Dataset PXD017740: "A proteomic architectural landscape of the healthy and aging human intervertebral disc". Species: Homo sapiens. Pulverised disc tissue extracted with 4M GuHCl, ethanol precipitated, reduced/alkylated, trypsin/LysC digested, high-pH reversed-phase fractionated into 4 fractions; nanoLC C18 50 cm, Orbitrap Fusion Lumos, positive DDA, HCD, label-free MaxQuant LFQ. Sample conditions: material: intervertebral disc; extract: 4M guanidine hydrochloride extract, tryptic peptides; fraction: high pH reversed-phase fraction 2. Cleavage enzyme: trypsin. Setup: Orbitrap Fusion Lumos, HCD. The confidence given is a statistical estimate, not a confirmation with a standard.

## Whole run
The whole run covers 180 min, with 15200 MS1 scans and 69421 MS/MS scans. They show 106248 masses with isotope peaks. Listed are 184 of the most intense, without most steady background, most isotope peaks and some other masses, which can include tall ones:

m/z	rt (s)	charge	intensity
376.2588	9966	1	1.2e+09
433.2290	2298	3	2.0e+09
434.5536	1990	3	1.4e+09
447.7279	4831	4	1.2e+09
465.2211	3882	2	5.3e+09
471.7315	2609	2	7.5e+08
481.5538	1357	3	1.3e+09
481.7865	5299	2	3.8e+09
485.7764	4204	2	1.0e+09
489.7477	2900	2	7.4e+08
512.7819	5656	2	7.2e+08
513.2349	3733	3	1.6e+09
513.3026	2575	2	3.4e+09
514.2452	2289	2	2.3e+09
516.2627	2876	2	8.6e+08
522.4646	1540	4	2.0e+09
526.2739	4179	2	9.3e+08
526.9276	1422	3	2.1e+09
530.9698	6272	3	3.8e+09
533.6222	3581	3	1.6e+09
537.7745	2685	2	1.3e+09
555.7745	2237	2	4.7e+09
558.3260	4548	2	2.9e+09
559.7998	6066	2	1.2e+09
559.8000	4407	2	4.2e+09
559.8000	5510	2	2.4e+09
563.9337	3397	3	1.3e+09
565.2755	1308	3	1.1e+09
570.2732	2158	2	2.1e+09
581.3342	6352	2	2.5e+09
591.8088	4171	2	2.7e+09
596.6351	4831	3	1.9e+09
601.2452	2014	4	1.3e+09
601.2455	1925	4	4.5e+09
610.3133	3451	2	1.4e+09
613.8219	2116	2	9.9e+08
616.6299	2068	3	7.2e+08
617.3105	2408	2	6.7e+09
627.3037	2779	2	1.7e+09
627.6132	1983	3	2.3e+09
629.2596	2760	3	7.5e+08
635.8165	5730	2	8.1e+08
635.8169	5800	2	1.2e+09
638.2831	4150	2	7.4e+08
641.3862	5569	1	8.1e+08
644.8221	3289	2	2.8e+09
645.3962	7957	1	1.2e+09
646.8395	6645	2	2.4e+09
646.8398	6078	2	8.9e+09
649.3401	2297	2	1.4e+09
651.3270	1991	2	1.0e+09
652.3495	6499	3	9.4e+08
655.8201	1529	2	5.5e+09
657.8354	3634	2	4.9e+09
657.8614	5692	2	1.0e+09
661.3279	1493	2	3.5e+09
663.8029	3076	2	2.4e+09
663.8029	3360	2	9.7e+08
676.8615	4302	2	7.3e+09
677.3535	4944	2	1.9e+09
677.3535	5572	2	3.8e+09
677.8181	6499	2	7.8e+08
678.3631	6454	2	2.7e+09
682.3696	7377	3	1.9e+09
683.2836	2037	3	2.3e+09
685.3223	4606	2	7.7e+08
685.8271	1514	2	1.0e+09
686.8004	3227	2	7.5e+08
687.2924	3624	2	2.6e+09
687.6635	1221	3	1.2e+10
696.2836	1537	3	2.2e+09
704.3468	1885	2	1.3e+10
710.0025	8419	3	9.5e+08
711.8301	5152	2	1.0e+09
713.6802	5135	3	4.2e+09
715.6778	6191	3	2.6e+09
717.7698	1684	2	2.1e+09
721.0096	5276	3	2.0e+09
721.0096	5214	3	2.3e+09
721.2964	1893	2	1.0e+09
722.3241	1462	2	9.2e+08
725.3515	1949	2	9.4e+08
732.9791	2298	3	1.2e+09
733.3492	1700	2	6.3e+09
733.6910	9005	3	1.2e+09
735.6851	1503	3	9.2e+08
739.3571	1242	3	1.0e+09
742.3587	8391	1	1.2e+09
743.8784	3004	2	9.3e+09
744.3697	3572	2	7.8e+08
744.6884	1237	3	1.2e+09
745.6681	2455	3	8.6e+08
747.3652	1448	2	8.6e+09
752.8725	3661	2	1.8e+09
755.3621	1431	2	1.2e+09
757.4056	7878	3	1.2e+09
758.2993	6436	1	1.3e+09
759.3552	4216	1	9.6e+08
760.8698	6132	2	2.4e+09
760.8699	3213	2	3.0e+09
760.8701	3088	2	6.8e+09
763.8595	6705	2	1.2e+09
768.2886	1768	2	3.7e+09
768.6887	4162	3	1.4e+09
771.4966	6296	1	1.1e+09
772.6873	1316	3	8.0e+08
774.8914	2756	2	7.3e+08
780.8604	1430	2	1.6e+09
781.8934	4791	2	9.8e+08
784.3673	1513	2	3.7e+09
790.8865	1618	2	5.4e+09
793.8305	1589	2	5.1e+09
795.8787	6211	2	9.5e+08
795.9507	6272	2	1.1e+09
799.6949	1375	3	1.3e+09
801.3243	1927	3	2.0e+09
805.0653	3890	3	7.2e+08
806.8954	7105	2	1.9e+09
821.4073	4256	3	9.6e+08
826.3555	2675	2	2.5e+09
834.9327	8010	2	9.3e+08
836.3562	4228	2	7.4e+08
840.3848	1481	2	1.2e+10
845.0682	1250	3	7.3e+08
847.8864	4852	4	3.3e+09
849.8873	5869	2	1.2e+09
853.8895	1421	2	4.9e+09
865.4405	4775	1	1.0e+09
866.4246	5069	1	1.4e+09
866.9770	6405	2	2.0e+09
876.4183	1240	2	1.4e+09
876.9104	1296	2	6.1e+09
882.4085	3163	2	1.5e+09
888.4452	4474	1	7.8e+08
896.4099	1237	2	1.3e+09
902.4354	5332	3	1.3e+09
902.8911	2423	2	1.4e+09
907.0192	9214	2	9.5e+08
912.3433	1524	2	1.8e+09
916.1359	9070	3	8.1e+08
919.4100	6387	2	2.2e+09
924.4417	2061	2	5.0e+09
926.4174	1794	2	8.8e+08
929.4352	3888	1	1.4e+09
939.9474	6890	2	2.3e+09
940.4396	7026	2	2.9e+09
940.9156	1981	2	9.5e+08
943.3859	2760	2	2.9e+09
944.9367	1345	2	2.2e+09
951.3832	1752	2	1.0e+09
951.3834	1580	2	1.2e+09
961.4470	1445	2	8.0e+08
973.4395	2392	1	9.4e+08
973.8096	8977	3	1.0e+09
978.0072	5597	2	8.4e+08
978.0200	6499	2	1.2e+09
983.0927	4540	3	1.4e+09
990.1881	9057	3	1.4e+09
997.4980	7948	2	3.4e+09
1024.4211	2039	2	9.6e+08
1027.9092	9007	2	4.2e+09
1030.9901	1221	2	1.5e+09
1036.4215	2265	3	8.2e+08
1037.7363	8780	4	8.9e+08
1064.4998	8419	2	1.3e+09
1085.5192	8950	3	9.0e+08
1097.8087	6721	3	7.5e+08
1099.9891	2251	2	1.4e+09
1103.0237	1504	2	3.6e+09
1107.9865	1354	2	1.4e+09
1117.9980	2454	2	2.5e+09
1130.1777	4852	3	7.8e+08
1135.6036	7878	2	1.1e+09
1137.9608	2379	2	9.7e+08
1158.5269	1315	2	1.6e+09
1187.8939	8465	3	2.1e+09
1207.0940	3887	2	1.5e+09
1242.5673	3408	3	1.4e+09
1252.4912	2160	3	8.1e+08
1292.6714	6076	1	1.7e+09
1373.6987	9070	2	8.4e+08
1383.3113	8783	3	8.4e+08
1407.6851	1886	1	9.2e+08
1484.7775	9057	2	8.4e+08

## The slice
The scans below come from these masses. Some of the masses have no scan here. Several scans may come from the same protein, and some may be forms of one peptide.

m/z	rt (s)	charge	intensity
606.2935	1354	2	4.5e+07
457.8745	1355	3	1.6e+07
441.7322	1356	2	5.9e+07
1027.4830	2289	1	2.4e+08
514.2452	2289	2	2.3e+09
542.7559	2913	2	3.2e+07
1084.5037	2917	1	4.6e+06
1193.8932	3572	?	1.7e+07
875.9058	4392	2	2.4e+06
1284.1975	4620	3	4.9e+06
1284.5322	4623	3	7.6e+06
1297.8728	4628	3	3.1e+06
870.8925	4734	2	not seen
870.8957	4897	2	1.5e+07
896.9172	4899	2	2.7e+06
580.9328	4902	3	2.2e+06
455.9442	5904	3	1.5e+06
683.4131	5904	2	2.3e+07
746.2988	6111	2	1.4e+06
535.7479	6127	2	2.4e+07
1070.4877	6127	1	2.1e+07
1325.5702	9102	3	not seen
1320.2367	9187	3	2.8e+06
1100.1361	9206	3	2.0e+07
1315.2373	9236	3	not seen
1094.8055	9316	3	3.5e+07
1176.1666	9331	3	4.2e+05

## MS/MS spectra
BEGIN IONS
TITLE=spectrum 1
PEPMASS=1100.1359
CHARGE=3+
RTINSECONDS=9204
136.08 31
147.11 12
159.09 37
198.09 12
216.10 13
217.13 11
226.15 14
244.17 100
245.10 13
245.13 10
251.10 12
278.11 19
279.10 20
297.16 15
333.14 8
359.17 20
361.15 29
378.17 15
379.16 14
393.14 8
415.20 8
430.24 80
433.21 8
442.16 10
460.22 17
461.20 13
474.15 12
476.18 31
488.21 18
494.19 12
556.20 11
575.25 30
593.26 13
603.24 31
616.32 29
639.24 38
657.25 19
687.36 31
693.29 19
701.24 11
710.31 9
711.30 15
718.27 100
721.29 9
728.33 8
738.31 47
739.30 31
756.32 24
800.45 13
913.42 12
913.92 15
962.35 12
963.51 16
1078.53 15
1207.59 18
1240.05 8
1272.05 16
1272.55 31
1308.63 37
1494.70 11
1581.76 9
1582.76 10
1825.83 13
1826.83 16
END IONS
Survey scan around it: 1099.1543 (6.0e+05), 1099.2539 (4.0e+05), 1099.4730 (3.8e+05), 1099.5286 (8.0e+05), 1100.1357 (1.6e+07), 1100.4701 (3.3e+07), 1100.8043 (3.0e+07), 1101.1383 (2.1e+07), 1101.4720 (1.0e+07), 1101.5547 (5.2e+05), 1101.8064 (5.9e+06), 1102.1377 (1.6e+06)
Top hit: YDYNTVPFNEDDPM(ox)SWTEDYLAWWPK (confidence 0.65) / YDYNTVPFNEDDP(ox)MSWTEDYLAWWPK (confidence 0.30)
The peaks do not settle the modification site.
Assignments (best match):
- 718.27: int. PFNEDD
- 244.17: y2
- 430.24: y3
- 738.31: b6-H2O
- 639.24: b5-H2O
- 1308.63: y10
- 159.09: immonium W
- 603.24: int. PFNED
- 687.36: y5
- 1272.55: y20^2+ isotope
- 136.08: immonium Y
- 361.15: int. YNT-H2O
- 616.32: y4
- 756.32: b6
- 279.10: b2
- 359.17: int. PFN
- 657.25: b5
- 278.11: int. YN
- 1207.59: y9
- 488.21: int. PFNE
- 1272.05: y20^2+
- 963.51: y7
- 1826.83: y14 isotope
- 913.92: y14^2+ isotope
- 1078.53: y8
- 226.15: y2-H2O
- 379.16: int. YNT
- 216.10: int. NT
- 1825.83: y14
- 800.45: y6
- 245.10: int. PM(ox)
- 147.11: y1
- 494.19: int. DYNT
- 913.42: y14^2+
- 474.15: int. NEDD
- 198.09: int. NT-H2O
- 251.10: a2
- 217.13: int. PF-CO
- 556.20: b4
- 1494.70: y11
- 245.13: int. PF
- 442.16: b3
- 728.33: a6
- 393.14: int. DYN
- 1240.05: y20-CH4SO^2+

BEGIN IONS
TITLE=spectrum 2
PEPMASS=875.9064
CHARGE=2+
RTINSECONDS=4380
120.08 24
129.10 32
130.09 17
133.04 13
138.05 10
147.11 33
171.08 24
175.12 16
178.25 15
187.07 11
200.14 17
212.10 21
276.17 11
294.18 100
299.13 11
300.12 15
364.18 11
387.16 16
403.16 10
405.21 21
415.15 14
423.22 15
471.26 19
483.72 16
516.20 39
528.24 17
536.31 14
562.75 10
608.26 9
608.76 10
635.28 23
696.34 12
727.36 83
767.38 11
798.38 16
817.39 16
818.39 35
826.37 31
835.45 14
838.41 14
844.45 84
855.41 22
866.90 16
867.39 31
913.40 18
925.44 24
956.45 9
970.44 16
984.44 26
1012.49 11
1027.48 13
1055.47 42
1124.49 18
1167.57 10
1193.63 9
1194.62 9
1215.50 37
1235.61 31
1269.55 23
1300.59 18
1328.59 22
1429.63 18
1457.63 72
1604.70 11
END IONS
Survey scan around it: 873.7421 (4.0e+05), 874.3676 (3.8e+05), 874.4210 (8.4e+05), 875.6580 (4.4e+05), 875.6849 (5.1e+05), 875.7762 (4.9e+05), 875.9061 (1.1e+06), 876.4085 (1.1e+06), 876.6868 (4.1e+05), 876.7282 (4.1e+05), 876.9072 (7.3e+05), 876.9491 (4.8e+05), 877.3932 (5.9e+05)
Top hit: DRDQ(deam)PNVSAAC(cam)LEFK (confidence 0.99)
Assignments:
- 294.18: y2
- 1457.63: b13
- 1055.47: b10
- 516.20: b4
- 1215.50: b11
- 818.39: y14^2+
- 147.11: y1
- 129.10: y1-H2O
- 826.37: b7
- 1235.61: y11
- 867.39: prec-NH3^2+
- 984.44: b9
- 925.44: y8
- 120.08: immonium F
- 1328.59: b12
- 405.21: y3-H2O
- 212.10: int. PN
- 913.40: b8
- 1300.59: a12
- 1429.63: a13
- 130.09: y1-NH3
- 528.24: b10^2+
- 866.90: prec-H2O^2+
- 387.16: b3
- 483.72: b9-H2O^2+
- 798.38: a7
- 423.22: y3
- 838.41: y7
- 536.31: y4
- 133.04: immonium C(cam)
- 1027.48: a10
- 696.34: y5
- 1604.70: b14
- 767.38: y6
- 276.17: y2-H2O
- 403.16: int. C(cam)LE
- 608.76: b11^2+ isotope
- 956.45: a9
- 608.26: b11^2+

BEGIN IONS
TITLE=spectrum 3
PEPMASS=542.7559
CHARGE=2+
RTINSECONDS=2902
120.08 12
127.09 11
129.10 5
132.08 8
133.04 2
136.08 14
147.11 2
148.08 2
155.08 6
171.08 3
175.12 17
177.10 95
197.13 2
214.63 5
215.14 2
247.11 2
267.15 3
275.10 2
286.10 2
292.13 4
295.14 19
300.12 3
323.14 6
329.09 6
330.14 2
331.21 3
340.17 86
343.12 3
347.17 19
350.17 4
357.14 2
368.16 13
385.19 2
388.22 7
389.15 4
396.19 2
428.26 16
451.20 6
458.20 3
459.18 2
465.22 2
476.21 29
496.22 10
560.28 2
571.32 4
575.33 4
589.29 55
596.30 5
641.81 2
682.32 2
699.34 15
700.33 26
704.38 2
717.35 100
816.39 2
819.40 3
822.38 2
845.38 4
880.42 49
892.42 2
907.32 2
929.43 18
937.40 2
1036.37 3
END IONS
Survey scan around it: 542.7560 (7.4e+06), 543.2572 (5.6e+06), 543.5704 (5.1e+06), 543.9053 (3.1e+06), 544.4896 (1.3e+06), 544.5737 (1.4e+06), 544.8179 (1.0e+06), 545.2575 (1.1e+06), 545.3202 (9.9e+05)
Top hit: (cam)-FYQIEGDR (confidence 0.85)
Assignments:
- 717.35: y6
- 177.10: a1
- 340.17: a2
- 589.29: y5
- 880.42: y7
- 476.21: y4
- 700.33: y6-NH3
- 347.17: y3
- 175.12: y1
- 699.34: y6-H2O
- 136.08: immonium Y
- 368.16: b2
- 120.08: immonium F
- 496.22: b3
- 350.17: y6-H2O^2+
- 292.13: int. YQ
- 458.20: y4-H2O
- 459.18: y4-NH3
- 330.14: y3-NH3

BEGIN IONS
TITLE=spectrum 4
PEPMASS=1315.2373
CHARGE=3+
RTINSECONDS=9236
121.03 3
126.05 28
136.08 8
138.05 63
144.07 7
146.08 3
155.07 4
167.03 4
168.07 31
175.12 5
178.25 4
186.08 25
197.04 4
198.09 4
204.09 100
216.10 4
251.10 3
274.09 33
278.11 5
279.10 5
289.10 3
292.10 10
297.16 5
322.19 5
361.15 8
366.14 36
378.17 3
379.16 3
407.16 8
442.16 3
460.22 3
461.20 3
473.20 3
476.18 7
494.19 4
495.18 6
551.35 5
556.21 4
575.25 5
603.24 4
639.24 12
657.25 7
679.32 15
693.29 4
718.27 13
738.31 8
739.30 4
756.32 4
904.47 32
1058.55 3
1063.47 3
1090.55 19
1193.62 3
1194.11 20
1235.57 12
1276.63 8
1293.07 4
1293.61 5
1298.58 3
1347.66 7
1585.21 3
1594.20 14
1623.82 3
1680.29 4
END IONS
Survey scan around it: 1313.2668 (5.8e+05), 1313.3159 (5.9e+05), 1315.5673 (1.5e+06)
Top hit: YDYNTVPFNEDDPMSWTEDYLAWWPKPMEFR with an M+1 precursor (confidence 0.98)
Assignments:
- 904.47: y7
- 1090.55: y8
- 679.32: y5
- 1594.20: y25^2+
- 718.27: int. PFNEDD
- 1235.57: y19^2+
- 639.24: b5-H2O
- 738.31: b6-H2O
- 136.08: immonium Y
- 1276.63: y9
- 361.15: int. YNT-H2O
- 1347.66: y10
- 657.25: b5
- 175.12: y1
- 279.10: b2
- 322.19: y2
- 739.30: b6-NH3
- 756.32: b6
- 1293.07: y20^2+
- 603.24: int. PFNED
- 494.19: int. DYNT
- 556.21: b4
- 1623.82: y12
- 442.16: b3
- 251.10: a2
- 379.16: int. YNT

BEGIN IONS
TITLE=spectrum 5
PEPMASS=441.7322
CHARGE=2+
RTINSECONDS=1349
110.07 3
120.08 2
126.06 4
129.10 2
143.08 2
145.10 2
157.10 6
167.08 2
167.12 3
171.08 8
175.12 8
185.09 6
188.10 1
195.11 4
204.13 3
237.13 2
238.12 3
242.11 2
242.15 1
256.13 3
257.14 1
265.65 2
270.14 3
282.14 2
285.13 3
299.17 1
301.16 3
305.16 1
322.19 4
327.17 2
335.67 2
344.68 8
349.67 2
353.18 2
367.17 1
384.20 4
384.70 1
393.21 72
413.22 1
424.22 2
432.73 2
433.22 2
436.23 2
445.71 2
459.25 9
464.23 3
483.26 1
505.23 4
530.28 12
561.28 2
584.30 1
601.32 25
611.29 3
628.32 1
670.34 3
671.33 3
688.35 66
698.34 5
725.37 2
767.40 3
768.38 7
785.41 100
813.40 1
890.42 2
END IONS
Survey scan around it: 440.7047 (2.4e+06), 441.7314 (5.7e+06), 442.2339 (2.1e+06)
Top hit: PPSAAHFR (confidence 0.99)
Assignments:
- 785.41: y7
- 393.21: y7^2+
- 688.35: y6
- 601.32: y5
- 530.28: y4
- 459.25: y3
- 175.12: y1
- 344.68: y6^2+
- 768.38: y7-NH3
- 185.09: int. PS
- 157.10: int. PS-CO
- 322.19: y2
- 195.11: b2
- 384.20: y7-H2O^2+
- 671.33: y6-NH3
- 767.40: y7-H2O
- 464.23: int. PSAAH
- 110.07: immonium H
- 670.34: y6-H2O
- 611.29: int. PSAAHF
- 301.16: y5^2+
- 238.12: int. PSA-H2O
- 256.13: int. PSA
- 167.12: a2
- 285.13: int. HF
- 335.67: y6-H2O^2+
- 120.08: immonium F
- 432.73: prec-H2O^2+
- 327.17: int. PSAA
- 143.08: int. AA
- 561.28: b6
- 424.22: b5
- 353.18: b4
- 167.08: int. PS-H2O
- 282.14: b3
- 433.22: prec-NH3^2+
- 265.65: y4^2+
- 384.70: y7-NH3^2+
- 584.30: y5-NH3
- 257.14: int. HF-CO
- 305.16: y2-NH3
- 367.17: int. SAAH

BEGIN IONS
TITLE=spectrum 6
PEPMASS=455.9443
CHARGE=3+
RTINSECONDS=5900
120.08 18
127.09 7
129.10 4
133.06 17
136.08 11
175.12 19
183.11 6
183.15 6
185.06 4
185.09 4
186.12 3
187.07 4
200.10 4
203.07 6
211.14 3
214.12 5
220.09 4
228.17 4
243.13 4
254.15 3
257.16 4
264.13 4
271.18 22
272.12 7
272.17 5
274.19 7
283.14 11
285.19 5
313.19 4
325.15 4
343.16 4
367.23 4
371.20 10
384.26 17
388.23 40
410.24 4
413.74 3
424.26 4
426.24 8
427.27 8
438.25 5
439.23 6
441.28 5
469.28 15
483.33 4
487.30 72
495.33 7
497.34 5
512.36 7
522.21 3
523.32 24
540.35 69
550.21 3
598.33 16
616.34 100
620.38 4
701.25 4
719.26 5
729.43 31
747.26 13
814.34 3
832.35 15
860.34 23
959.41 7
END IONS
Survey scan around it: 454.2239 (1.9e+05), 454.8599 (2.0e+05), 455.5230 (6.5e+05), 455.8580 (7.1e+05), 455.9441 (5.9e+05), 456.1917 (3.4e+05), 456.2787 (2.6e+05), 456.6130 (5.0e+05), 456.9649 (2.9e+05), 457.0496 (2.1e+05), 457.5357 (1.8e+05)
Top hit: (carb)-VKIVGPLEVNVR (confidence 0.85) / VK(carb)IVGPLEVNVR (confidence 0.05)
The peaks do not settle the modification site.
Assignments (best match):
- 616.34: y5
- 487.30: y4
- 540.35: b5
- 388.23: y3
- 729.43: y6
- 523.32: b5-NH3
- 271.18: b2
- 175.12: y1
- 384.26: b3
- 598.33: y5-H2O
- 371.20: y3-NH3
- 127.09: b2-H2O^2+
- 274.19: y2
- 512.36: a5
- 183.15: int. PL-CO
- 214.12: int. VN
- 313.19: int. VNV
- 325.15: int. EVN-H2O
- 483.33: b4
- 620.38: b6-NH3
- 243.13: int. LE
- 367.23: b3-NH3
- 257.16: y2-NH3
- 343.16: int. EVN
- 186.12: int. VN-CO
- 413.74: y7^2+
- 211.14: int. PL
- 254.15: b2-NH3

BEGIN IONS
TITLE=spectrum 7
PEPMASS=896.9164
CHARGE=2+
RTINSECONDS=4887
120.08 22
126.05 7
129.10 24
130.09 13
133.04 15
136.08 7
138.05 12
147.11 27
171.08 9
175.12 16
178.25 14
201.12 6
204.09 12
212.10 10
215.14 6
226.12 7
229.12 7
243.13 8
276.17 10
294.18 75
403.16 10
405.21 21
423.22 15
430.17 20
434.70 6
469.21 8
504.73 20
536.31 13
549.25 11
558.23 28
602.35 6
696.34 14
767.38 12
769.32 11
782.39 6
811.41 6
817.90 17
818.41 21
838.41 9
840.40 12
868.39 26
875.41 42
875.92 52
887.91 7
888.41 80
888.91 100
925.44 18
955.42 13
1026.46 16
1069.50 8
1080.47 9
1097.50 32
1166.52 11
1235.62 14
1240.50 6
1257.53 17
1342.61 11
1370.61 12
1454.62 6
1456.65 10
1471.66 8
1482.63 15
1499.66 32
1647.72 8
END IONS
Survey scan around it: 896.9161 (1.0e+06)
Against scan 2, the neutral mass is about 42.02 Da heavier. Shared peaks include that scan's y2, y3, y4, y5, y6, y7, y8 and y11. Moved by the same mass: that scan's b4 to 558.23, b7 to 868.39, b8 to 955.42, b9 to 1026.46, b10 to 1097.50.
Top hit: (carb)-DRDQPNVSAAC(cam)LEFK (confidence 0.75)
Assignments:
- 888.91: prec-NH3^2+ isotope
- 888.41: prec-NH3^2+
- 294.18: y2
- 1097.50: b10
- 1499.66: b13
- 558.23: b4
- 147.11: y1
- 868.39: b7
- 129.10: y1-H2O
- 120.08: immonium F
- 405.21: y3-H2O
- 818.41: y14^2+ isotope
- 504.73: b9-H2O^2+
- 430.17: b3
- 925.44: y8
- 1257.53: b11
- 817.90: y14^2+
- 1026.46: b9
- 1482.63: b13-NH3
- 133.04: immonium C(cam)
- 423.22: y3
- 1235.62: y11
- 696.34: y5
- 955.42: b8
- 130.09: y1-NH3
- 536.31: y4
- 840.40: a7
- 767.38: y6
- 1370.61: b12
- 1342.61: a12
- 769.32: b6
- 549.25: b10^2+
- 212.10: int. PN
- 276.17: y2-H2O
- 403.16: int. C(cam)LE
- 838.41: y7
- 1080.47: b10-NH3
- 243.13: int. LE
- 469.21: b8-H2O^2+
- 1471.66: a13
- 1069.50: a10
- 887.91: prec-H2O^2+
- 226.12: int. QP
- 434.70: b7^2+
- 1240.50: b11-NH3
- 215.14: int. LE-CO

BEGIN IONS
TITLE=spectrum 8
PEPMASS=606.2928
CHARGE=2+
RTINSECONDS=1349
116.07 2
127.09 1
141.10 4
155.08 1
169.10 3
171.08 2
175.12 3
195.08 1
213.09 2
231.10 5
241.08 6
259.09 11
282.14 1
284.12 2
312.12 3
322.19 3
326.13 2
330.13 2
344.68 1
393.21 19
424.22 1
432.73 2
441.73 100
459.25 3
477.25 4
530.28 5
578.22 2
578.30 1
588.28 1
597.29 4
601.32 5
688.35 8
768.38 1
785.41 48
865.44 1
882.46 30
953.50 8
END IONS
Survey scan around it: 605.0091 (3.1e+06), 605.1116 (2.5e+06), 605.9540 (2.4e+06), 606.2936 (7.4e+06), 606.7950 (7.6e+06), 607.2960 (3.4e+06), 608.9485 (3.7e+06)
Compared with scan 5, the neutral mass is about 329.12 Da heavier. Shared peaks include that scan's y2, y3, y4, y5, y6, y6^2+, y7 and y7^2+.
Top hit: EEAPPSAAHFR (confidence 0.99)
Assignments:
- 441.73: y8^2+
- 785.41: y7
- 882.46: y8
- 393.21: y7^2+
- 259.09: b2
- 688.35: y6
- 953.50: y9
- 241.08: b2-H2O
- 231.10: a2
- 530.28: y4
- 601.32: y5
- 477.25: y9^2+
- 597.29: prec-H2O^2+
- 141.10: int. AP-CO
- 312.12: b3-H2O
- 459.25: y3
- 169.10: int. AP
- 175.12: y1
- 322.19: y2
- 432.73: y8-H2O^2+
- 330.13: b3
- 768.38: y7-NH3
- 282.14: int. PPS
- 865.44: y8-NH3
- 424.22: int. PPSAA
- 344.68: y6^2+

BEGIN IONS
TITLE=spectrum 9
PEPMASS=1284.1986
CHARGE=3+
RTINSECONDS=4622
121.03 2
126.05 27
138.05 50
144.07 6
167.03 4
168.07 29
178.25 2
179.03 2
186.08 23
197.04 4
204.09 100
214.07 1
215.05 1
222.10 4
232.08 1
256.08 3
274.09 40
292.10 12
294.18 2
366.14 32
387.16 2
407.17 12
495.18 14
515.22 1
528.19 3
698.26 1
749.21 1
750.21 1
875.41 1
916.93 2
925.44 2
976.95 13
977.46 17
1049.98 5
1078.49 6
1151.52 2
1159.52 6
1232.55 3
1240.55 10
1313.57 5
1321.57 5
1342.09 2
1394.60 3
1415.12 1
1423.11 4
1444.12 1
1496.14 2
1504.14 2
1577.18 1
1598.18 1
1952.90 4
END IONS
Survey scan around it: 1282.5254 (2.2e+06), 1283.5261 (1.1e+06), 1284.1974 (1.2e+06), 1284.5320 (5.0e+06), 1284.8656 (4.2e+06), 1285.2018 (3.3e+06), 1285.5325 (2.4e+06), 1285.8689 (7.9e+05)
Top hit: DRDQPN(HexNAc5Hex4Fuc1NeuAc1)VSAAC(cam)LEFK (confidence 0.90)
Assignments:
- 204.09: HexNAc
- 138.05: HexNAc fragment
- 274.09: NeuAc-H2O
- 366.14: HexHexNAc
- 168.07: HexNAc-2H2O
- 186.08: HexNAc-H2O
- 977.46: Y1^2+ isotope
- 976.95: Y1^2+
- 292.10: NeuAc
- 1240.55: Y4^2+
- 1078.49: Y2^2+
- 1159.52: Y3^2+
- 144.07: HexNAc fragment
- 1049.98: Y1+Fuc^2+
- 1321.57: Y5^2+
- 1952.90: Y1
- 528.19: Hex2HexNAc
- 294.18: y2
- 1151.52: Y2+Fuc^2+
- 387.16: b3
- 925.44: y8
- 515.22: b4
- 875.41: Y0^2+

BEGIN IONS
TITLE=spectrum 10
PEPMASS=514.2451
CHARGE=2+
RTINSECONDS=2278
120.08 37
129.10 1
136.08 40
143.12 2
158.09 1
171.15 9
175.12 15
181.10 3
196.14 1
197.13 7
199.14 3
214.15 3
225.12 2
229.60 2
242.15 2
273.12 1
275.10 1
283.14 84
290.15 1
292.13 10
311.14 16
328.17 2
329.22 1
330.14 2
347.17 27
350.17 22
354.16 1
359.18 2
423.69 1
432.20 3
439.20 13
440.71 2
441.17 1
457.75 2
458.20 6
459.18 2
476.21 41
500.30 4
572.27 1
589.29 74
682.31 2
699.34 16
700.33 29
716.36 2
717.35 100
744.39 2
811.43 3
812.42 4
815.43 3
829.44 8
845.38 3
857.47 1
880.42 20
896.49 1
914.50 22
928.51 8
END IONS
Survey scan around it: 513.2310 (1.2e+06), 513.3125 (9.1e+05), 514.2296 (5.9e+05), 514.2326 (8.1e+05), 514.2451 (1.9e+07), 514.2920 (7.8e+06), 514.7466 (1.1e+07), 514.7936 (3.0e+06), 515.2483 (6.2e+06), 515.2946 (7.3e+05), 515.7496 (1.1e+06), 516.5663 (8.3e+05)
Relative to scan 3, this peptide measures about 57.02 Da lighter. Shared peaks include scan 3's y1, y3, y4, y5, y6 and y7. Moved by the same mass: that scan's b2 to 311.14, b3 to 439.20.
Top hit: FYQIEGDR (confidence 0.99)
Assignments:
- 717.35: y6
- 283.14: a2
- 589.29: y5
- 476.21: y4
- 136.08: immonium Y
- 120.08: immonium F
- 700.33: y6-NH3
- 347.17: y3
- 350.17: y6-H2O^2+
- 880.42: y7
- 311.14: b2
- 699.34: y6-H2O
- 175.12: y1
- 439.20: b3
- 292.13: int. YQ
- 458.20: y4-H2O
- 214.15: int. QI-CO
- 432.20: y7-NH3^2+
- 440.71: y7^2+
- 330.14: y3-NH3
- 242.15: int. QI
- 229.60: y4-H2O^2+
- 459.18: y4-NH3
- 359.18: y6^2+
- 290.15: y2
- 572.27: y5-NH3
- 158.09: y1-NH3
- 273.12: y2-NH3

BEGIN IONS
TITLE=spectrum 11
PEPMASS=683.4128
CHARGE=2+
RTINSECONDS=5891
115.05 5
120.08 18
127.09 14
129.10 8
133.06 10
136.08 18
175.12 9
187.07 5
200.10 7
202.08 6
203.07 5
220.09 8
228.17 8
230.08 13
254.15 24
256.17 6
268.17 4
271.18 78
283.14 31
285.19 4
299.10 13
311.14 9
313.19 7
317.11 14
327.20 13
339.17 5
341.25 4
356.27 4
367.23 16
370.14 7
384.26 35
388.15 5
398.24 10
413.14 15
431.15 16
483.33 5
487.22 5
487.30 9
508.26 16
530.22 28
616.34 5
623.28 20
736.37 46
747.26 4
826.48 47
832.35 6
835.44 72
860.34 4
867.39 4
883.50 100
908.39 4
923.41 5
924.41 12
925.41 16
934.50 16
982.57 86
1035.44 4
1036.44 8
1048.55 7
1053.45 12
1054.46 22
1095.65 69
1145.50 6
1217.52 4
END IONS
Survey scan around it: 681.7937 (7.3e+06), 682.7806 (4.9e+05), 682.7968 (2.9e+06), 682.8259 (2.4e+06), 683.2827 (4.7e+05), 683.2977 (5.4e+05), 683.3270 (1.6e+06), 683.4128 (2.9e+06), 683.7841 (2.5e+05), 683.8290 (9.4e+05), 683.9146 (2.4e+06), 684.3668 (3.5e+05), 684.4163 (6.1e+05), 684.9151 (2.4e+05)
Same neutral mass as scan 6, in a different charge state and at about the same time. A modification may sit on another residue here, which would move the fragments between the two sites. The peaks in common include that scan's b2, b3, b4, y1, y4 and y5.
Top hit: VK(carb)IVGPLEVNVR (confidence 0.70) / (carb)-VKIVGPLEVNVR (confidence 0.15)
The peaks do not settle the modification site.
Assignments (best match):
- 883.50: y8
- 982.57: y9
- 271.18: b2
- 1095.65: y10
- 826.48: y7
- 384.26: b3
- 254.15: b2-NH3
- 367.23: b3-NH3
- 175.12: y1
- 487.30: y4
- 313.19: int. VNV
- 483.33: b4
- 616.34: y5
- 285.19: int. K(carb)I
- 356.27: a3
- 268.17: int. GPL

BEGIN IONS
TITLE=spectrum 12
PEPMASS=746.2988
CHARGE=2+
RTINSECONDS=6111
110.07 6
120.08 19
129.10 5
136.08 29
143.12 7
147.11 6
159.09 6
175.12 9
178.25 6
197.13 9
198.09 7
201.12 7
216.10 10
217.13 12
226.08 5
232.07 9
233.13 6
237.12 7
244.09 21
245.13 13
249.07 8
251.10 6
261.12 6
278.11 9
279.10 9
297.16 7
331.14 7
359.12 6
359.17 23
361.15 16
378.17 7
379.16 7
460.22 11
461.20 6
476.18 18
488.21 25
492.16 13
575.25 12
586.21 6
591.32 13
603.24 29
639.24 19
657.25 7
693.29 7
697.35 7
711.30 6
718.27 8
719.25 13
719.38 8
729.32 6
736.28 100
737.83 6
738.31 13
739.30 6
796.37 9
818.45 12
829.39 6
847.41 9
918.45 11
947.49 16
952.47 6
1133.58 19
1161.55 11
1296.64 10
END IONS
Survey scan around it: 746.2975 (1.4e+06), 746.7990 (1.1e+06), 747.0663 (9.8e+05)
Top hit: YDYNTVPFNEDD (confidence 0.90)
Assignments:
- 736.28: y6
- 136.08: immonium Y
- 603.24: int. PFNED
- 488.21: int. PFNE
- 359.17: int. PFN
- 639.24: b5-H2O
- 120.08: immonium F
- 361.15: int. YNT-H2O
- 738.31: b6-H2O
- 719.25: y6-NH3
- 492.16: y4
- 279.10: b2
- 718.27: y6-H2O
- 249.07: y2
- 657.25: b5
- 379.16: int. YNT
- 359.12: int. NED
- 251.10: a2
- 739.30: b6-NH3

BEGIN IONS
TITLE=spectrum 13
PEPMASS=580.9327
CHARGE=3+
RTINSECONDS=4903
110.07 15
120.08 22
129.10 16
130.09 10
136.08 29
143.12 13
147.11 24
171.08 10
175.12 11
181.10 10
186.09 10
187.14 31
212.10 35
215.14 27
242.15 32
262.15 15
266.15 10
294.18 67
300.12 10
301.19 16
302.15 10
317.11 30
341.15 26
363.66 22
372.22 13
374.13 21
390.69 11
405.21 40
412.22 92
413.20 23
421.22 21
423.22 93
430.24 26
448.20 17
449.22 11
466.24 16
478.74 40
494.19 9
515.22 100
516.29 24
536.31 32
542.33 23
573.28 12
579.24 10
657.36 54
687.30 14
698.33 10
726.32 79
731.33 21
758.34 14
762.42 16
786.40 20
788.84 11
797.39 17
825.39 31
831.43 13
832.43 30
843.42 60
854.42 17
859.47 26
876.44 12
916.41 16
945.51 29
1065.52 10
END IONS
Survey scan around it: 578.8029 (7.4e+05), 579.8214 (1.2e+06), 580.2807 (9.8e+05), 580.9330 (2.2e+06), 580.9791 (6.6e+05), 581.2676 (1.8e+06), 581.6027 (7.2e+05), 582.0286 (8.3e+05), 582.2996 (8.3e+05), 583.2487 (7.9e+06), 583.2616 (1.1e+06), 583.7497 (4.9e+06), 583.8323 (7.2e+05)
Relative to scan 2, this peptide measures about 10.02 Da lighter. Recurring here: that scan's y1, y2, y3 and y4.
Top hit: DRDQPNVSAAC(triox)LEFK (confidence 0.90)
Assignments:
- 515.22: b4
- 423.22: y3
- 726.32: b6
- 294.18: y2
- 405.21: y3-H2O
- 536.31: y4
- 825.39: b7
- 147.11: y1
- 413.20: b7^2+
- 363.66: b6^2+
- 120.08: immonium F
- 797.39: a7
- 448.20: b8-NH3^2+
- 129.10: y1-H2O
- 916.41: y8
- 687.30: y5
- 758.34: y6
- 788.84: b14-H2O^2+
- 130.09: y1-NH3

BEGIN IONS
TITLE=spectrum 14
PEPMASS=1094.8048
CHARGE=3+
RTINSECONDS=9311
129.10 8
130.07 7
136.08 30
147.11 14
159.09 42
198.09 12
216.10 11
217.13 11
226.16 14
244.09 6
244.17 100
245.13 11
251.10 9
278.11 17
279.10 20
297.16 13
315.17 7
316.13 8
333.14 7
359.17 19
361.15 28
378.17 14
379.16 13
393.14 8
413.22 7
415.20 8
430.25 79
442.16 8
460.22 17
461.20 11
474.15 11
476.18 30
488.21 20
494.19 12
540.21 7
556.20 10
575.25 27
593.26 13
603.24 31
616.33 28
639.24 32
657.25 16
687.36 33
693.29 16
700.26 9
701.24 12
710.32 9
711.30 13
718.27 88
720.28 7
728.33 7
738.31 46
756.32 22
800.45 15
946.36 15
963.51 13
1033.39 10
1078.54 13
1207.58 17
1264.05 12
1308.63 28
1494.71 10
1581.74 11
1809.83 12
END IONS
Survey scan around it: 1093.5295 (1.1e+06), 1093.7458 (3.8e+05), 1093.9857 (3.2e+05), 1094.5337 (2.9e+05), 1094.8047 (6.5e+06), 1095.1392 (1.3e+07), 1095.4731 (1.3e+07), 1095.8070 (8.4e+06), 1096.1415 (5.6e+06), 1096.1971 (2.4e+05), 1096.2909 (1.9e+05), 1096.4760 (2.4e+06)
Top hit: YDYNTVPFNEDDPMSWTEDYLAWWPK (confidence 0.99)
Assignments:
- 244.17: y2
- 718.27: int. PFNEDD
- 430.25: y3
- 738.31: b6-H2O
- 159.09: immonium W
- 687.36: y5
- 639.24: b5-H2O
- 603.24: int. PFNED
- 136.08: immonium Y
- 616.33: y4
- 1308.63: y10
- 361.15: int. YNT-H2O
- 756.32: b6
- 488.21: int. PFNE
- 279.10: b2
- 359.17: int. PFN
- 1207.58: y9
- 278.11: int. YN
- 657.25: b5
- 800.45: y6
- 147.11: y1
- 226.16: y2-H2O
- 1078.54: y8
- 379.16: int. YNT
- 963.51: y7
- 297.16: int. NTV-H2O
- 494.19: int. DYNT
- 1809.83: y14
- 198.09: int. NT-H2O
- 1264.05: y20^2+
- 216.10: int. NT
- 474.15: int. NEDD
- 217.13: int. PF-CO
- 245.13: int. PF
- 1581.74: y12
- 556.20: b4
- 1494.71: y11
- 251.10: a2
- 442.16: b3
- 393.14: int. DYN
- 129.10: y1-H2O
- 316.13: int. PMS
- 315.17: int. NTV
- 413.22: y3-NH3
- 728.33: a6
- 244.09: int. NE

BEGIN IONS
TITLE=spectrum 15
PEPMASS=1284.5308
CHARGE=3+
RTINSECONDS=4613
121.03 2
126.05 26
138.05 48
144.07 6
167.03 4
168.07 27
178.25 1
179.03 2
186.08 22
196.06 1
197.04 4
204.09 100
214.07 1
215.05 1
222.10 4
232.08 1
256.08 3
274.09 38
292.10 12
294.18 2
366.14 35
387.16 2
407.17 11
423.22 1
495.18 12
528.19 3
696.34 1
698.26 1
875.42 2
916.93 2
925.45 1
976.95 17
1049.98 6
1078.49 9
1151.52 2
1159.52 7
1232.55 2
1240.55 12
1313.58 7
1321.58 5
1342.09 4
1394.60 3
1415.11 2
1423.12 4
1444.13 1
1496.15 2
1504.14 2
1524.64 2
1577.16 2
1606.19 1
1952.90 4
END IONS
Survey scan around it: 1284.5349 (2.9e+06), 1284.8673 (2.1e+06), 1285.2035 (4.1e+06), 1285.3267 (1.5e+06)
Top hit: DRDQPN(HexNAc5Hex4Fuc1NeuAc1)VSAAC(cam)LEFK with an M+1 precursor (confidence 0.90)
Assignments:
- 204.09: HexNAc
- 138.05: HexNAc fragment
- 274.09: NeuAc-H2O
- 366.14: HexHexNAc
- 168.07: HexNAc-2H2O
- 186.08: HexNAc-H2O
- 976.95: Y1^2+
- 292.10: NeuAc
- 1240.55: Y4^2+
- 1078.49: Y2^2+
- 1159.52: Y3^2+
- 1049.98: Y1+Fuc^2+
- 144.07: HexNAc fragment
- 1321.58: Y5^2+
- 1952.90: Y1
- 528.19: Hex2HexNAc
- 294.18: y2
- 1151.52: Y2+Fuc^2+
- 387.16: b3
- 875.42: Y0^2+
- 925.45: y8
- 696.34: y5
- 423.22: y3

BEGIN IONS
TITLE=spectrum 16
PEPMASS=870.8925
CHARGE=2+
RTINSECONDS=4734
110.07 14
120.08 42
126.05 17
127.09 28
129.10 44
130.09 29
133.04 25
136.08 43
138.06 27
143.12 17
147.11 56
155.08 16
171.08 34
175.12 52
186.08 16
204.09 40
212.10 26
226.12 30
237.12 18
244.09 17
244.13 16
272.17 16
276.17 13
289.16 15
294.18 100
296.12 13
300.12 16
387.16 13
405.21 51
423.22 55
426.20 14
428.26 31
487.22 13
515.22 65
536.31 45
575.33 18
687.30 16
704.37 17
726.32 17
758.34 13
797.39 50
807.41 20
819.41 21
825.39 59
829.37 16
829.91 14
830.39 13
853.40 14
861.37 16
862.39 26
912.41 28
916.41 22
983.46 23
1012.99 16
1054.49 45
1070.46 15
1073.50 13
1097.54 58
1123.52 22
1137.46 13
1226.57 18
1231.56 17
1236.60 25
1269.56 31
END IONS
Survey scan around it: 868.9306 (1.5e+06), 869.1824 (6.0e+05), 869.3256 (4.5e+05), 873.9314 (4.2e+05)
The same neutral mass as scan 13, at another charge, but 3 min earlier. The peaks in common include scan 13's b7, y1, y2, y3, y4, y5, y6 and y8.
Top hit: DRDQPNVSAAC(triox)LEFK (confidence 0.90)
Assignments:
- 294.18: y2
- 515.22: b4
- 825.39: b7
- 147.11: y1
- 423.22: y3
- 405.21: y3-H2O
- 797.39: a7
- 536.31: y4
- 1054.49: b10
- 129.10: y1-H2O
- 120.08: immonium F
- 226.12: int. QP
- 130.09: y1-NH3
- 912.41: b8
- 862.39: prec-NH3^2+
- 212.10: int. PN
- 983.46: b9
- 916.41: y8
- 1226.57: y11
- 726.32: b6
- 244.09: int. DQ
- 687.30: y5
- 829.37: y7
- 758.34: y6
- 487.22: a4
- 387.16: b3
- 276.17: y2-H2O

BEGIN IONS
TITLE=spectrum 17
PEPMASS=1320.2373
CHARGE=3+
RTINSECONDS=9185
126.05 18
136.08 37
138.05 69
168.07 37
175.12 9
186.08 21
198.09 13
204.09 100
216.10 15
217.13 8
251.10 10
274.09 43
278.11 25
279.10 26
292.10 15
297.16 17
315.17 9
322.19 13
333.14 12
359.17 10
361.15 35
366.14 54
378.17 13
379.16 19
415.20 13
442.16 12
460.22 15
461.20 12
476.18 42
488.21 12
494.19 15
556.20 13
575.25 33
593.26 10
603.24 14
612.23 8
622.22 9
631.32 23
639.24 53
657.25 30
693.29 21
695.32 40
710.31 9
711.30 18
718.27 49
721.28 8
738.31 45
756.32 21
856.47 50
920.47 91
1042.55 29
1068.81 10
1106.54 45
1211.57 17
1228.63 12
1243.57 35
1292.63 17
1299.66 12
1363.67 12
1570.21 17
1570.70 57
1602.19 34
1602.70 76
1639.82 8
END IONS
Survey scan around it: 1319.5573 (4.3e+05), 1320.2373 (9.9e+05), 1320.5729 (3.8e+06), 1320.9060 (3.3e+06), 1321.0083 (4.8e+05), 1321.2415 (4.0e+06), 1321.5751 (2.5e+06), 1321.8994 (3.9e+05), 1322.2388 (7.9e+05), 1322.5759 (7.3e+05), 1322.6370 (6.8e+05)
Against scan 14, this peptide measures about 676.30 Da heavier. Recurring here: that scan's b2, b3, b4, b5 and b6. Shifted by that mass: that scan's y2 to 920.47 (y7 here), y3 to 1106.54 (y8 here), y4 to 1292.63 (y9 here), y5 to 1363.67 (y10 here), y7 to 1639.82 (y12 here).
Top hit: YDYNTVPFNEDDPMSWTEDYLAWWPKPM(ox)EFR (confidence 0.90)
Assignments:
- 920.47: y7
- 1602.70: y25^2+ isotope
- 1570.70: y25-CH4SO^2+ isotope
- 639.24: b5-H2O
- 856.47: y7-CH4SO
- 718.27: int. PFNEDD
- 738.31: b6-H2O
- 1106.54: y8
- 695.32: y5
- 136.08: immonium Y
- 361.15: int. YNT-H2O
- 1243.57: y19^2+
- 1602.19: y25^2+
- 657.25: b5
- 1042.55: y8-CH4SO
- 279.10: b2
- 631.32: y5-CH4SO
- 756.32: b6
- 379.16: int. YNT
- 1570.21: y25-CH4SO^2+
- 297.16: int. NTV-H2O
- 1211.57: y19-CH4SO^2+
- 1292.63: y9
- 494.19: int. DYNT
- 603.24: int. PFNED
- 322.19: y2
- 556.20: b4
- 1363.67: y10
- 488.21: int. PFNE
- 442.16: b3
- 1228.63: y9-CH4SO
- 1299.66: y10-CH4SO
- 251.10: a2
- 359.17: int. PFN
- 315.17: int. NTV
- 175.12: y1
- 1639.82: y12

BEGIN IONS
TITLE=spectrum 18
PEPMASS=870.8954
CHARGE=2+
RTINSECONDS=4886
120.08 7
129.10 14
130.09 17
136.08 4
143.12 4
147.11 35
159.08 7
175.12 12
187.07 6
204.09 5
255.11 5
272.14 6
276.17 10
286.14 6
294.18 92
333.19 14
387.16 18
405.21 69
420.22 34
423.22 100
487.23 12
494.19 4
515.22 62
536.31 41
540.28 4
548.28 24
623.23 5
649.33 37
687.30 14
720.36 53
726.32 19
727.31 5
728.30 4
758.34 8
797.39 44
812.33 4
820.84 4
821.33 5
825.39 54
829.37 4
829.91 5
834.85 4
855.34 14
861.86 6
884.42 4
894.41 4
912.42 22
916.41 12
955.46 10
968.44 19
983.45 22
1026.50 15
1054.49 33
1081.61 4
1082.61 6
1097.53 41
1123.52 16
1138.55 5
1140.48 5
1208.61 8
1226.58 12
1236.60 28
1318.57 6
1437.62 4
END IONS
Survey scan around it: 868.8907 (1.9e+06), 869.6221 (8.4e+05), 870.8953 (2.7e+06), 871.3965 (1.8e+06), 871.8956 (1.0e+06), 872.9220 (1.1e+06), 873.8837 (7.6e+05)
The same neutral mass as scan 13, in a different charge state and at about the same time. Recurring here: scan 13's b7, y1, y2, y3, y4, y5, y6 and y8.
Top hit: DRDQPNVSAAC(triox)LEFK (confidence 0.90)
Assignments:
- 423.22: y3
- 294.18: y2
- 405.21: y3-H2O
- 515.22: b4
- 825.39: b7
- 797.39: a7
- 536.31: y4
- 147.11: y1
- 1054.49: b10
- 983.45: b9
- 912.42: b8
- 726.32: b6
- 387.16: b3
- 130.09: y1-NH3
- 1026.50: a10
- 129.10: y1-H2O
- 687.30: y5
- 916.41: y8
- 487.23: a4
- 1226.58: y11
- 955.46: a9
- 276.17: y2-H2O
- 758.34: y6
- 159.08: int. SA
- 120.08: immonium F
- 1318.57: b12
- 272.14: b2
- 255.11: b2-NH3
- 884.42: a8
- 540.28: int. PNVSAA
- 894.41: b8-H2O
- 829.37: y7

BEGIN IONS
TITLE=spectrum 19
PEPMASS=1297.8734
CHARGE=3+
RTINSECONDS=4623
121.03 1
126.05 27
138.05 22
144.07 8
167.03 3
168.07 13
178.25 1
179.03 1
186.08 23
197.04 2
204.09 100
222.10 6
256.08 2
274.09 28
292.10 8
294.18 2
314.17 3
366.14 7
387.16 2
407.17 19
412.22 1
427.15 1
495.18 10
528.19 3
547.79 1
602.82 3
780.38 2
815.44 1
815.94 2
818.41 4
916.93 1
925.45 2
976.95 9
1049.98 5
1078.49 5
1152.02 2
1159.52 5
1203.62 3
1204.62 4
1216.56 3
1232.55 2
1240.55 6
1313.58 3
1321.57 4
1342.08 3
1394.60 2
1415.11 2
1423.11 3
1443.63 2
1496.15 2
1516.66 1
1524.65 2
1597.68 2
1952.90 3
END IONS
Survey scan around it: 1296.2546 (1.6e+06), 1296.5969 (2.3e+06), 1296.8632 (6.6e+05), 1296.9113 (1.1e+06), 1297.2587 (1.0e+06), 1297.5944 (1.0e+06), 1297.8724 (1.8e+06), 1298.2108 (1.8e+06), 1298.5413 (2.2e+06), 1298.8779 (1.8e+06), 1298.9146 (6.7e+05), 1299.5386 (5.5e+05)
Top hit: DRDQPN(HexNAc6Hex3Fuc1NeuAc1)VSAAC(cam)LEFK (confidence 0.90)
Assignments:
- 204.09: HexNAc
- 274.09: NeuAc-H2O
- 186.08: HexNAc-H2O
- 138.05: HexNAc fragment
- 168.07: HexNAc-2H2O
- 976.95: Y1^2+
- 292.10: NeuAc
- 144.07: HexNAc fragment
- 366.14: HexHexNAc
- 1240.55: Y4^2+
- 1078.49: Y2^2+
- 1049.98: Y1+Fuc^2+
- 1159.52: Y3^2+
- 1321.57: Y5^2+
- 1952.90: Y1
- 528.19: Hex2HexNAc
- 294.18: y2
- 925.45: y8
- 387.16: b3

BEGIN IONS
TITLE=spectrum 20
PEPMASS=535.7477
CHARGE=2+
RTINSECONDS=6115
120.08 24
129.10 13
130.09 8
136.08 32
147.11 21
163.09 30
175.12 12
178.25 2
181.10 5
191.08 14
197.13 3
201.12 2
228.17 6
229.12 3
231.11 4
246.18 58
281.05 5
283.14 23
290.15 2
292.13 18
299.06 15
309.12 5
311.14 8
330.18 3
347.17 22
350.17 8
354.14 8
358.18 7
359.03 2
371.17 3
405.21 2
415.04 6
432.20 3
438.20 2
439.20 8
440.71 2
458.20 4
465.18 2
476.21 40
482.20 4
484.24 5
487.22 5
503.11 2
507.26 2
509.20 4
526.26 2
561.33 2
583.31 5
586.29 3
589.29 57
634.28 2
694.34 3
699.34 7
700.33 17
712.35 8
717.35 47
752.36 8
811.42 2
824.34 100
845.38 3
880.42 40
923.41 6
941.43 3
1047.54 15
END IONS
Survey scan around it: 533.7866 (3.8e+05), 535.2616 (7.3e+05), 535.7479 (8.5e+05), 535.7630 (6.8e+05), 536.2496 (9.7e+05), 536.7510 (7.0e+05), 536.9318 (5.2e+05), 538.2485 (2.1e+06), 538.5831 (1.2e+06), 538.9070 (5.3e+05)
Relative to scan 3, this peptide measures about 14.02 Da lighter. Shared peaks include scan 3's y1, y3, y4, y5, y6 and y7. Moved by the same mass: that scan's b2 to 354.14, b3 to 482.20.
Top hit: (carb)-FYQIEGDR (confidence 0.85)
Assignments:
- 589.29: y5
- 717.35: y6
- 880.42: y7
- 476.21: y4
- 136.08: immonium Y
- 163.09: a1
- 120.08: immonium F
- 347.17: y3
- 292.13: int. YQ
- 700.33: y6-NH3
- 191.08: b1
- 175.12: y1
- 350.17: y6-H2O^2+
- 354.14: b2
- 699.34: y6-H2O
- 482.20: b3
- 458.20: y4-H2O
- 432.20: y7-NH3^2+
- 440.71: y7^2+
- 465.18: b3-NH3
- 290.15: y2
- 405.21: int. YQI

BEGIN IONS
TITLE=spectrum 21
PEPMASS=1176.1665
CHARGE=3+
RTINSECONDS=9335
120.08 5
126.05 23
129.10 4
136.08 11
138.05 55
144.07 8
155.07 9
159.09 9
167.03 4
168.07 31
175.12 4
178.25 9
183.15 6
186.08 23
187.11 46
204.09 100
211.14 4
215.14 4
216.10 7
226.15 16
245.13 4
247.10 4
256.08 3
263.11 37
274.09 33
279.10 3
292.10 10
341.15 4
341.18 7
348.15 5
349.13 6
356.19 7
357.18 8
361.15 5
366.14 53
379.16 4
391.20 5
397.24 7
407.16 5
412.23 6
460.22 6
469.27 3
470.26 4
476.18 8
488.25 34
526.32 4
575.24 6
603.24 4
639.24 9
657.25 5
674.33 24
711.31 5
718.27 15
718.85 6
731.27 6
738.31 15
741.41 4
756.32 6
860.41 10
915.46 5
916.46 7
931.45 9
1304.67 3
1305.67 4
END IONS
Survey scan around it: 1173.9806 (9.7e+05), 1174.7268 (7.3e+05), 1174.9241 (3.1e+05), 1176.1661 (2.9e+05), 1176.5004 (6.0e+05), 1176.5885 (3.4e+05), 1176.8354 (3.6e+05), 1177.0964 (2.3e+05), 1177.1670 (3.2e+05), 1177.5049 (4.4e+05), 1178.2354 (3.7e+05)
Against scan 17, this peptide measures about 432.21 Da lighter. The peaks in common include scan 17's b2, b5 and b6. Moved by the same mass: that scan's y5 to 263.11 (y2 here), y7 to 488.25 (y4 here), y8 to 674.33 (y5 here), y9 to 860.41 (y6 here), y10 to 931.45 (y7 here).
Top hit: YDYNTVPFNEDDPMSWTEDYLAWWPKP(ox)M (confidence 0.50) / YDYNTVPFNEDDPMSWTEDYLAWWPKPM(ox) (confidence 0.35)
The peaks do not settle the modification site.
Assignments (best match):
- 263.11: y2
- 488.25: y4
- 674.33: y5
- 738.31: b6-H2O
- 718.27: int. PFNEDD
- 136.08: immonium Y
- 860.41: y6
- 639.24: b5-H2O
- 159.09: immonium W
- 931.45: y7
- 756.32: b6
- 412.23: int. WPK
- 361.15: int. YNT-H2O
- 391.20: y3
- 120.08: immonium F
- 657.25: b5
- 603.24: int. PFNED
- 379.16: int. YNT
- 279.10: b2

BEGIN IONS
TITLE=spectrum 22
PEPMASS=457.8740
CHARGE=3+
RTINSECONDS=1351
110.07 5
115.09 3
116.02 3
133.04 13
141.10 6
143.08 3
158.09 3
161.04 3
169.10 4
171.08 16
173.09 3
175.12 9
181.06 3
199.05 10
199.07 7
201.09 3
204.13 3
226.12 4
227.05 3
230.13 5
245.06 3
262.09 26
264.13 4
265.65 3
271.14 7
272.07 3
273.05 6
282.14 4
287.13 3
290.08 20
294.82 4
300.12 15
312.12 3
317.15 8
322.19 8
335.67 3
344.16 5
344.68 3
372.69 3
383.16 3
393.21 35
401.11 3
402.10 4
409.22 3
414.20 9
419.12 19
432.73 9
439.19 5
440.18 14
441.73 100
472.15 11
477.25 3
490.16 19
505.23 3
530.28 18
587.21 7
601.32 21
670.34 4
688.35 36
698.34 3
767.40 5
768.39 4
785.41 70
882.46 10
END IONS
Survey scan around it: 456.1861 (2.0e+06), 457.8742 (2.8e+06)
Relative to scan 8, the neutral mass is about 160.03 Da heavier. The two peak together, so the shorter may have broken off the longer in the ion source. Shared peaks include scan 8's y5, y6, y6^2+, y7, y7^2+, y8, y8^2+ and y9^2+. Moved by the same mass: scan 8's b2 to 419.12 (b3 here), b3 to 490.16 (b4 here).
Top hit: C(cam)EEAPPSAAHFR (confidence 0.99)
Assignments:
- 441.73: y8^2+
- 785.41: y7
- 688.35: y6
- 393.21: y7^2+
- 262.09: a2
- 601.32: y5
- 290.08: b2
- 419.12: b3
- 490.16: b4
- 530.28: y4
- 133.04: a1
- 472.15: b4-H2O
- 882.46: y8
- 175.12: y1
- 432.73: y8-H2O^2+
- 322.19: y2
- 587.21: b5
- 141.10: int. AP-CO
- 767.40: y7-H2O
- 230.13: y3^2+
- 110.07: immonium H
- 169.10: int. AP
- 264.13: int. PPS-H2O
- 282.14: int. PPS
- 670.34: y6-H2O
- 143.08: int. AA
- 173.09: int. EA-CO
- 344.68: y6^2+
- 272.07: b2-H2O
- 335.67: y6-H2O^2+
- 158.09: y1-NH3
- 265.65: y4^2+
- 201.09: int. EA
- 401.11: b3-H2O
- 477.25: y9^2+
- 115.09: int. AA-CO

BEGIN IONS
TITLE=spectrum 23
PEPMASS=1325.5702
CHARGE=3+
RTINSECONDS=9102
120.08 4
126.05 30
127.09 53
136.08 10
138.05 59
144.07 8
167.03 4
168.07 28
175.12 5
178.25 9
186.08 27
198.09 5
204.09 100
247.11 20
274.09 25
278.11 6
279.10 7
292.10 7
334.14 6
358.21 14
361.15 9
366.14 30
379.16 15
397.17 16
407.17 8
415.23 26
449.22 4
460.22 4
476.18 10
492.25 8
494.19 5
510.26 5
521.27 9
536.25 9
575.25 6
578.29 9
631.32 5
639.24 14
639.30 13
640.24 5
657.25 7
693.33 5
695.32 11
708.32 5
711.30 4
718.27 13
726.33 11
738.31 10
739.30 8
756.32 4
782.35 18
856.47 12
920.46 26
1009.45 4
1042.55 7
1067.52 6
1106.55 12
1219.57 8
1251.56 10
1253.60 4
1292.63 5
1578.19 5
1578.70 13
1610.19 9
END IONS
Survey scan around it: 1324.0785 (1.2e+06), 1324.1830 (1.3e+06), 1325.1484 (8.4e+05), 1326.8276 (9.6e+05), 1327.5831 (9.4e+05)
Against scan 17, this peptide measures about 16.00 Da heavier. Recurring here: that scan's b2, b5, b6, y1, y5, y7, y8 and y9. Shifted by that mass, divided by the ion's charge: scan 17's y19^2+ to 1251.56, y25^2+ to 1610.19.
Top hit: YDYNTVPFNEDDPM(ox)SWTEDYLAWWPKPM(ox)EFR (confidence 0.90)
Assignments:
- 920.46: y7
- 639.24: b5-H2O
- 1578.70: y25-CH4SO^2+ isotope
- 856.47: y7-CH4SO
- 1106.55: y8
- 695.32: y5
- 136.08: immonium Y
- 738.31: b6-H2O
- 1251.56: y19^2+
- 1610.19: y25^2+
- 1219.57: y19-CH4SO^2+
- 739.30: b6-NH3
- 1042.55: y8-CH4SO
- 279.10: b2
- 657.25: b5
- 631.32: y5-CH4SO
- 175.12: y1
- 1578.19: y25-CH4SO^2+
- 1292.63: y9
- 756.32: b6
- 120.08: immonium F

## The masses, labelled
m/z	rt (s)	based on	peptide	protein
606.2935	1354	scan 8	EEAPPSAAHFR	CILP
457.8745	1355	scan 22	C(cam)EEAPPSAAHFR	CILP
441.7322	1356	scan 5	PPSAAHFR	CILP
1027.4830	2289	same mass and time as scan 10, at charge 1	FYQIEGDR	CILP
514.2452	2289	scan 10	FYQIEGDR	CILP
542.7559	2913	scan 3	(cam)-FYQIEGDR	CILP
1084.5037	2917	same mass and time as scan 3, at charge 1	(cam)-FYQIEGDR	CILP
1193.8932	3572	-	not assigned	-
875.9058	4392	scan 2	DRDQ(deam)PNVSAAC(cam)LEFK	CILP
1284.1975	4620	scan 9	DRDQPN(HexNAc5Hex4Fuc1NeuAc1)VSAAC(cam)LEFK	CILP
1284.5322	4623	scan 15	DRDQPN(HexNAc5Hex4Fuc1NeuAc1)VSAAC(cam)LEFK with an M+1 precursor	CILP
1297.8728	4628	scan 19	DRDQPN(HexNAc6Hex3Fuc1NeuAc1)VSAAC(cam)LEFK	CILP
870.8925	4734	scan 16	DRDQPNVSAAC(triox)LEFK	CILP
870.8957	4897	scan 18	DRDQPNVSAAC(triox)LEFK	CILP
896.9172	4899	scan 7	(carb)-DRDQPNVSAAC(cam)LEFK (uncertain)	CILP, if the peptide is right
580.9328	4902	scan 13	DRDQPNVSAAC(triox)LEFK	CILP
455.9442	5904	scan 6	(carb)-VKIVGPLEVNVR (site uncertain)	CILP
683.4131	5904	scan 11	VK(carb)IVGPLEVNVR (site uncertain)	CILP
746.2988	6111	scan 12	YDYNTVPFNEDD	CILP
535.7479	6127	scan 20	(carb)-FYQIEGDR	CILP
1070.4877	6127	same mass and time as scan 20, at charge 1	(carb)-FYQIEGDR	CILP
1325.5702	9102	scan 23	YDYNTVPFNEDDPM(ox)SWTEDYLAWWPKPM(ox)EFR	CILP
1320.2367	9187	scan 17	YDYNTVPFNEDDPMSWTEDYLAWWPKPM(ox)EFR	CILP
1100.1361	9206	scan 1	YDYNTVPFNEDDPM(ox)SWTEDYLAWWPK (site uncertain)	CILP
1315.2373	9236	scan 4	YDYNTVPFNEDDPMSWTEDYLAWWPKPMEFR with an M+1 precursor	CILP
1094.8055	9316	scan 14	YDYNTVPFNEDDPMSWTEDYLAWWPK	CILP
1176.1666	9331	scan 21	YDYNTVPFNEDDPMSWTEDYLAWWPKP(ox)M (site uncertain)	CILP

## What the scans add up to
- Scans 1, 2, 3, 4, 5, 6, 8, 9, 10, 11, 12, 13, 14, 15, 16, 17, 18, 19, 20, 21, 22 and 23: 10 peptides of Cartilage intermediate layer protein 1 (CILP, O75339). These scans cover residues 902-952, 958-969 and 995-1009 of its 1184 residues. Scan 7 may belong here too.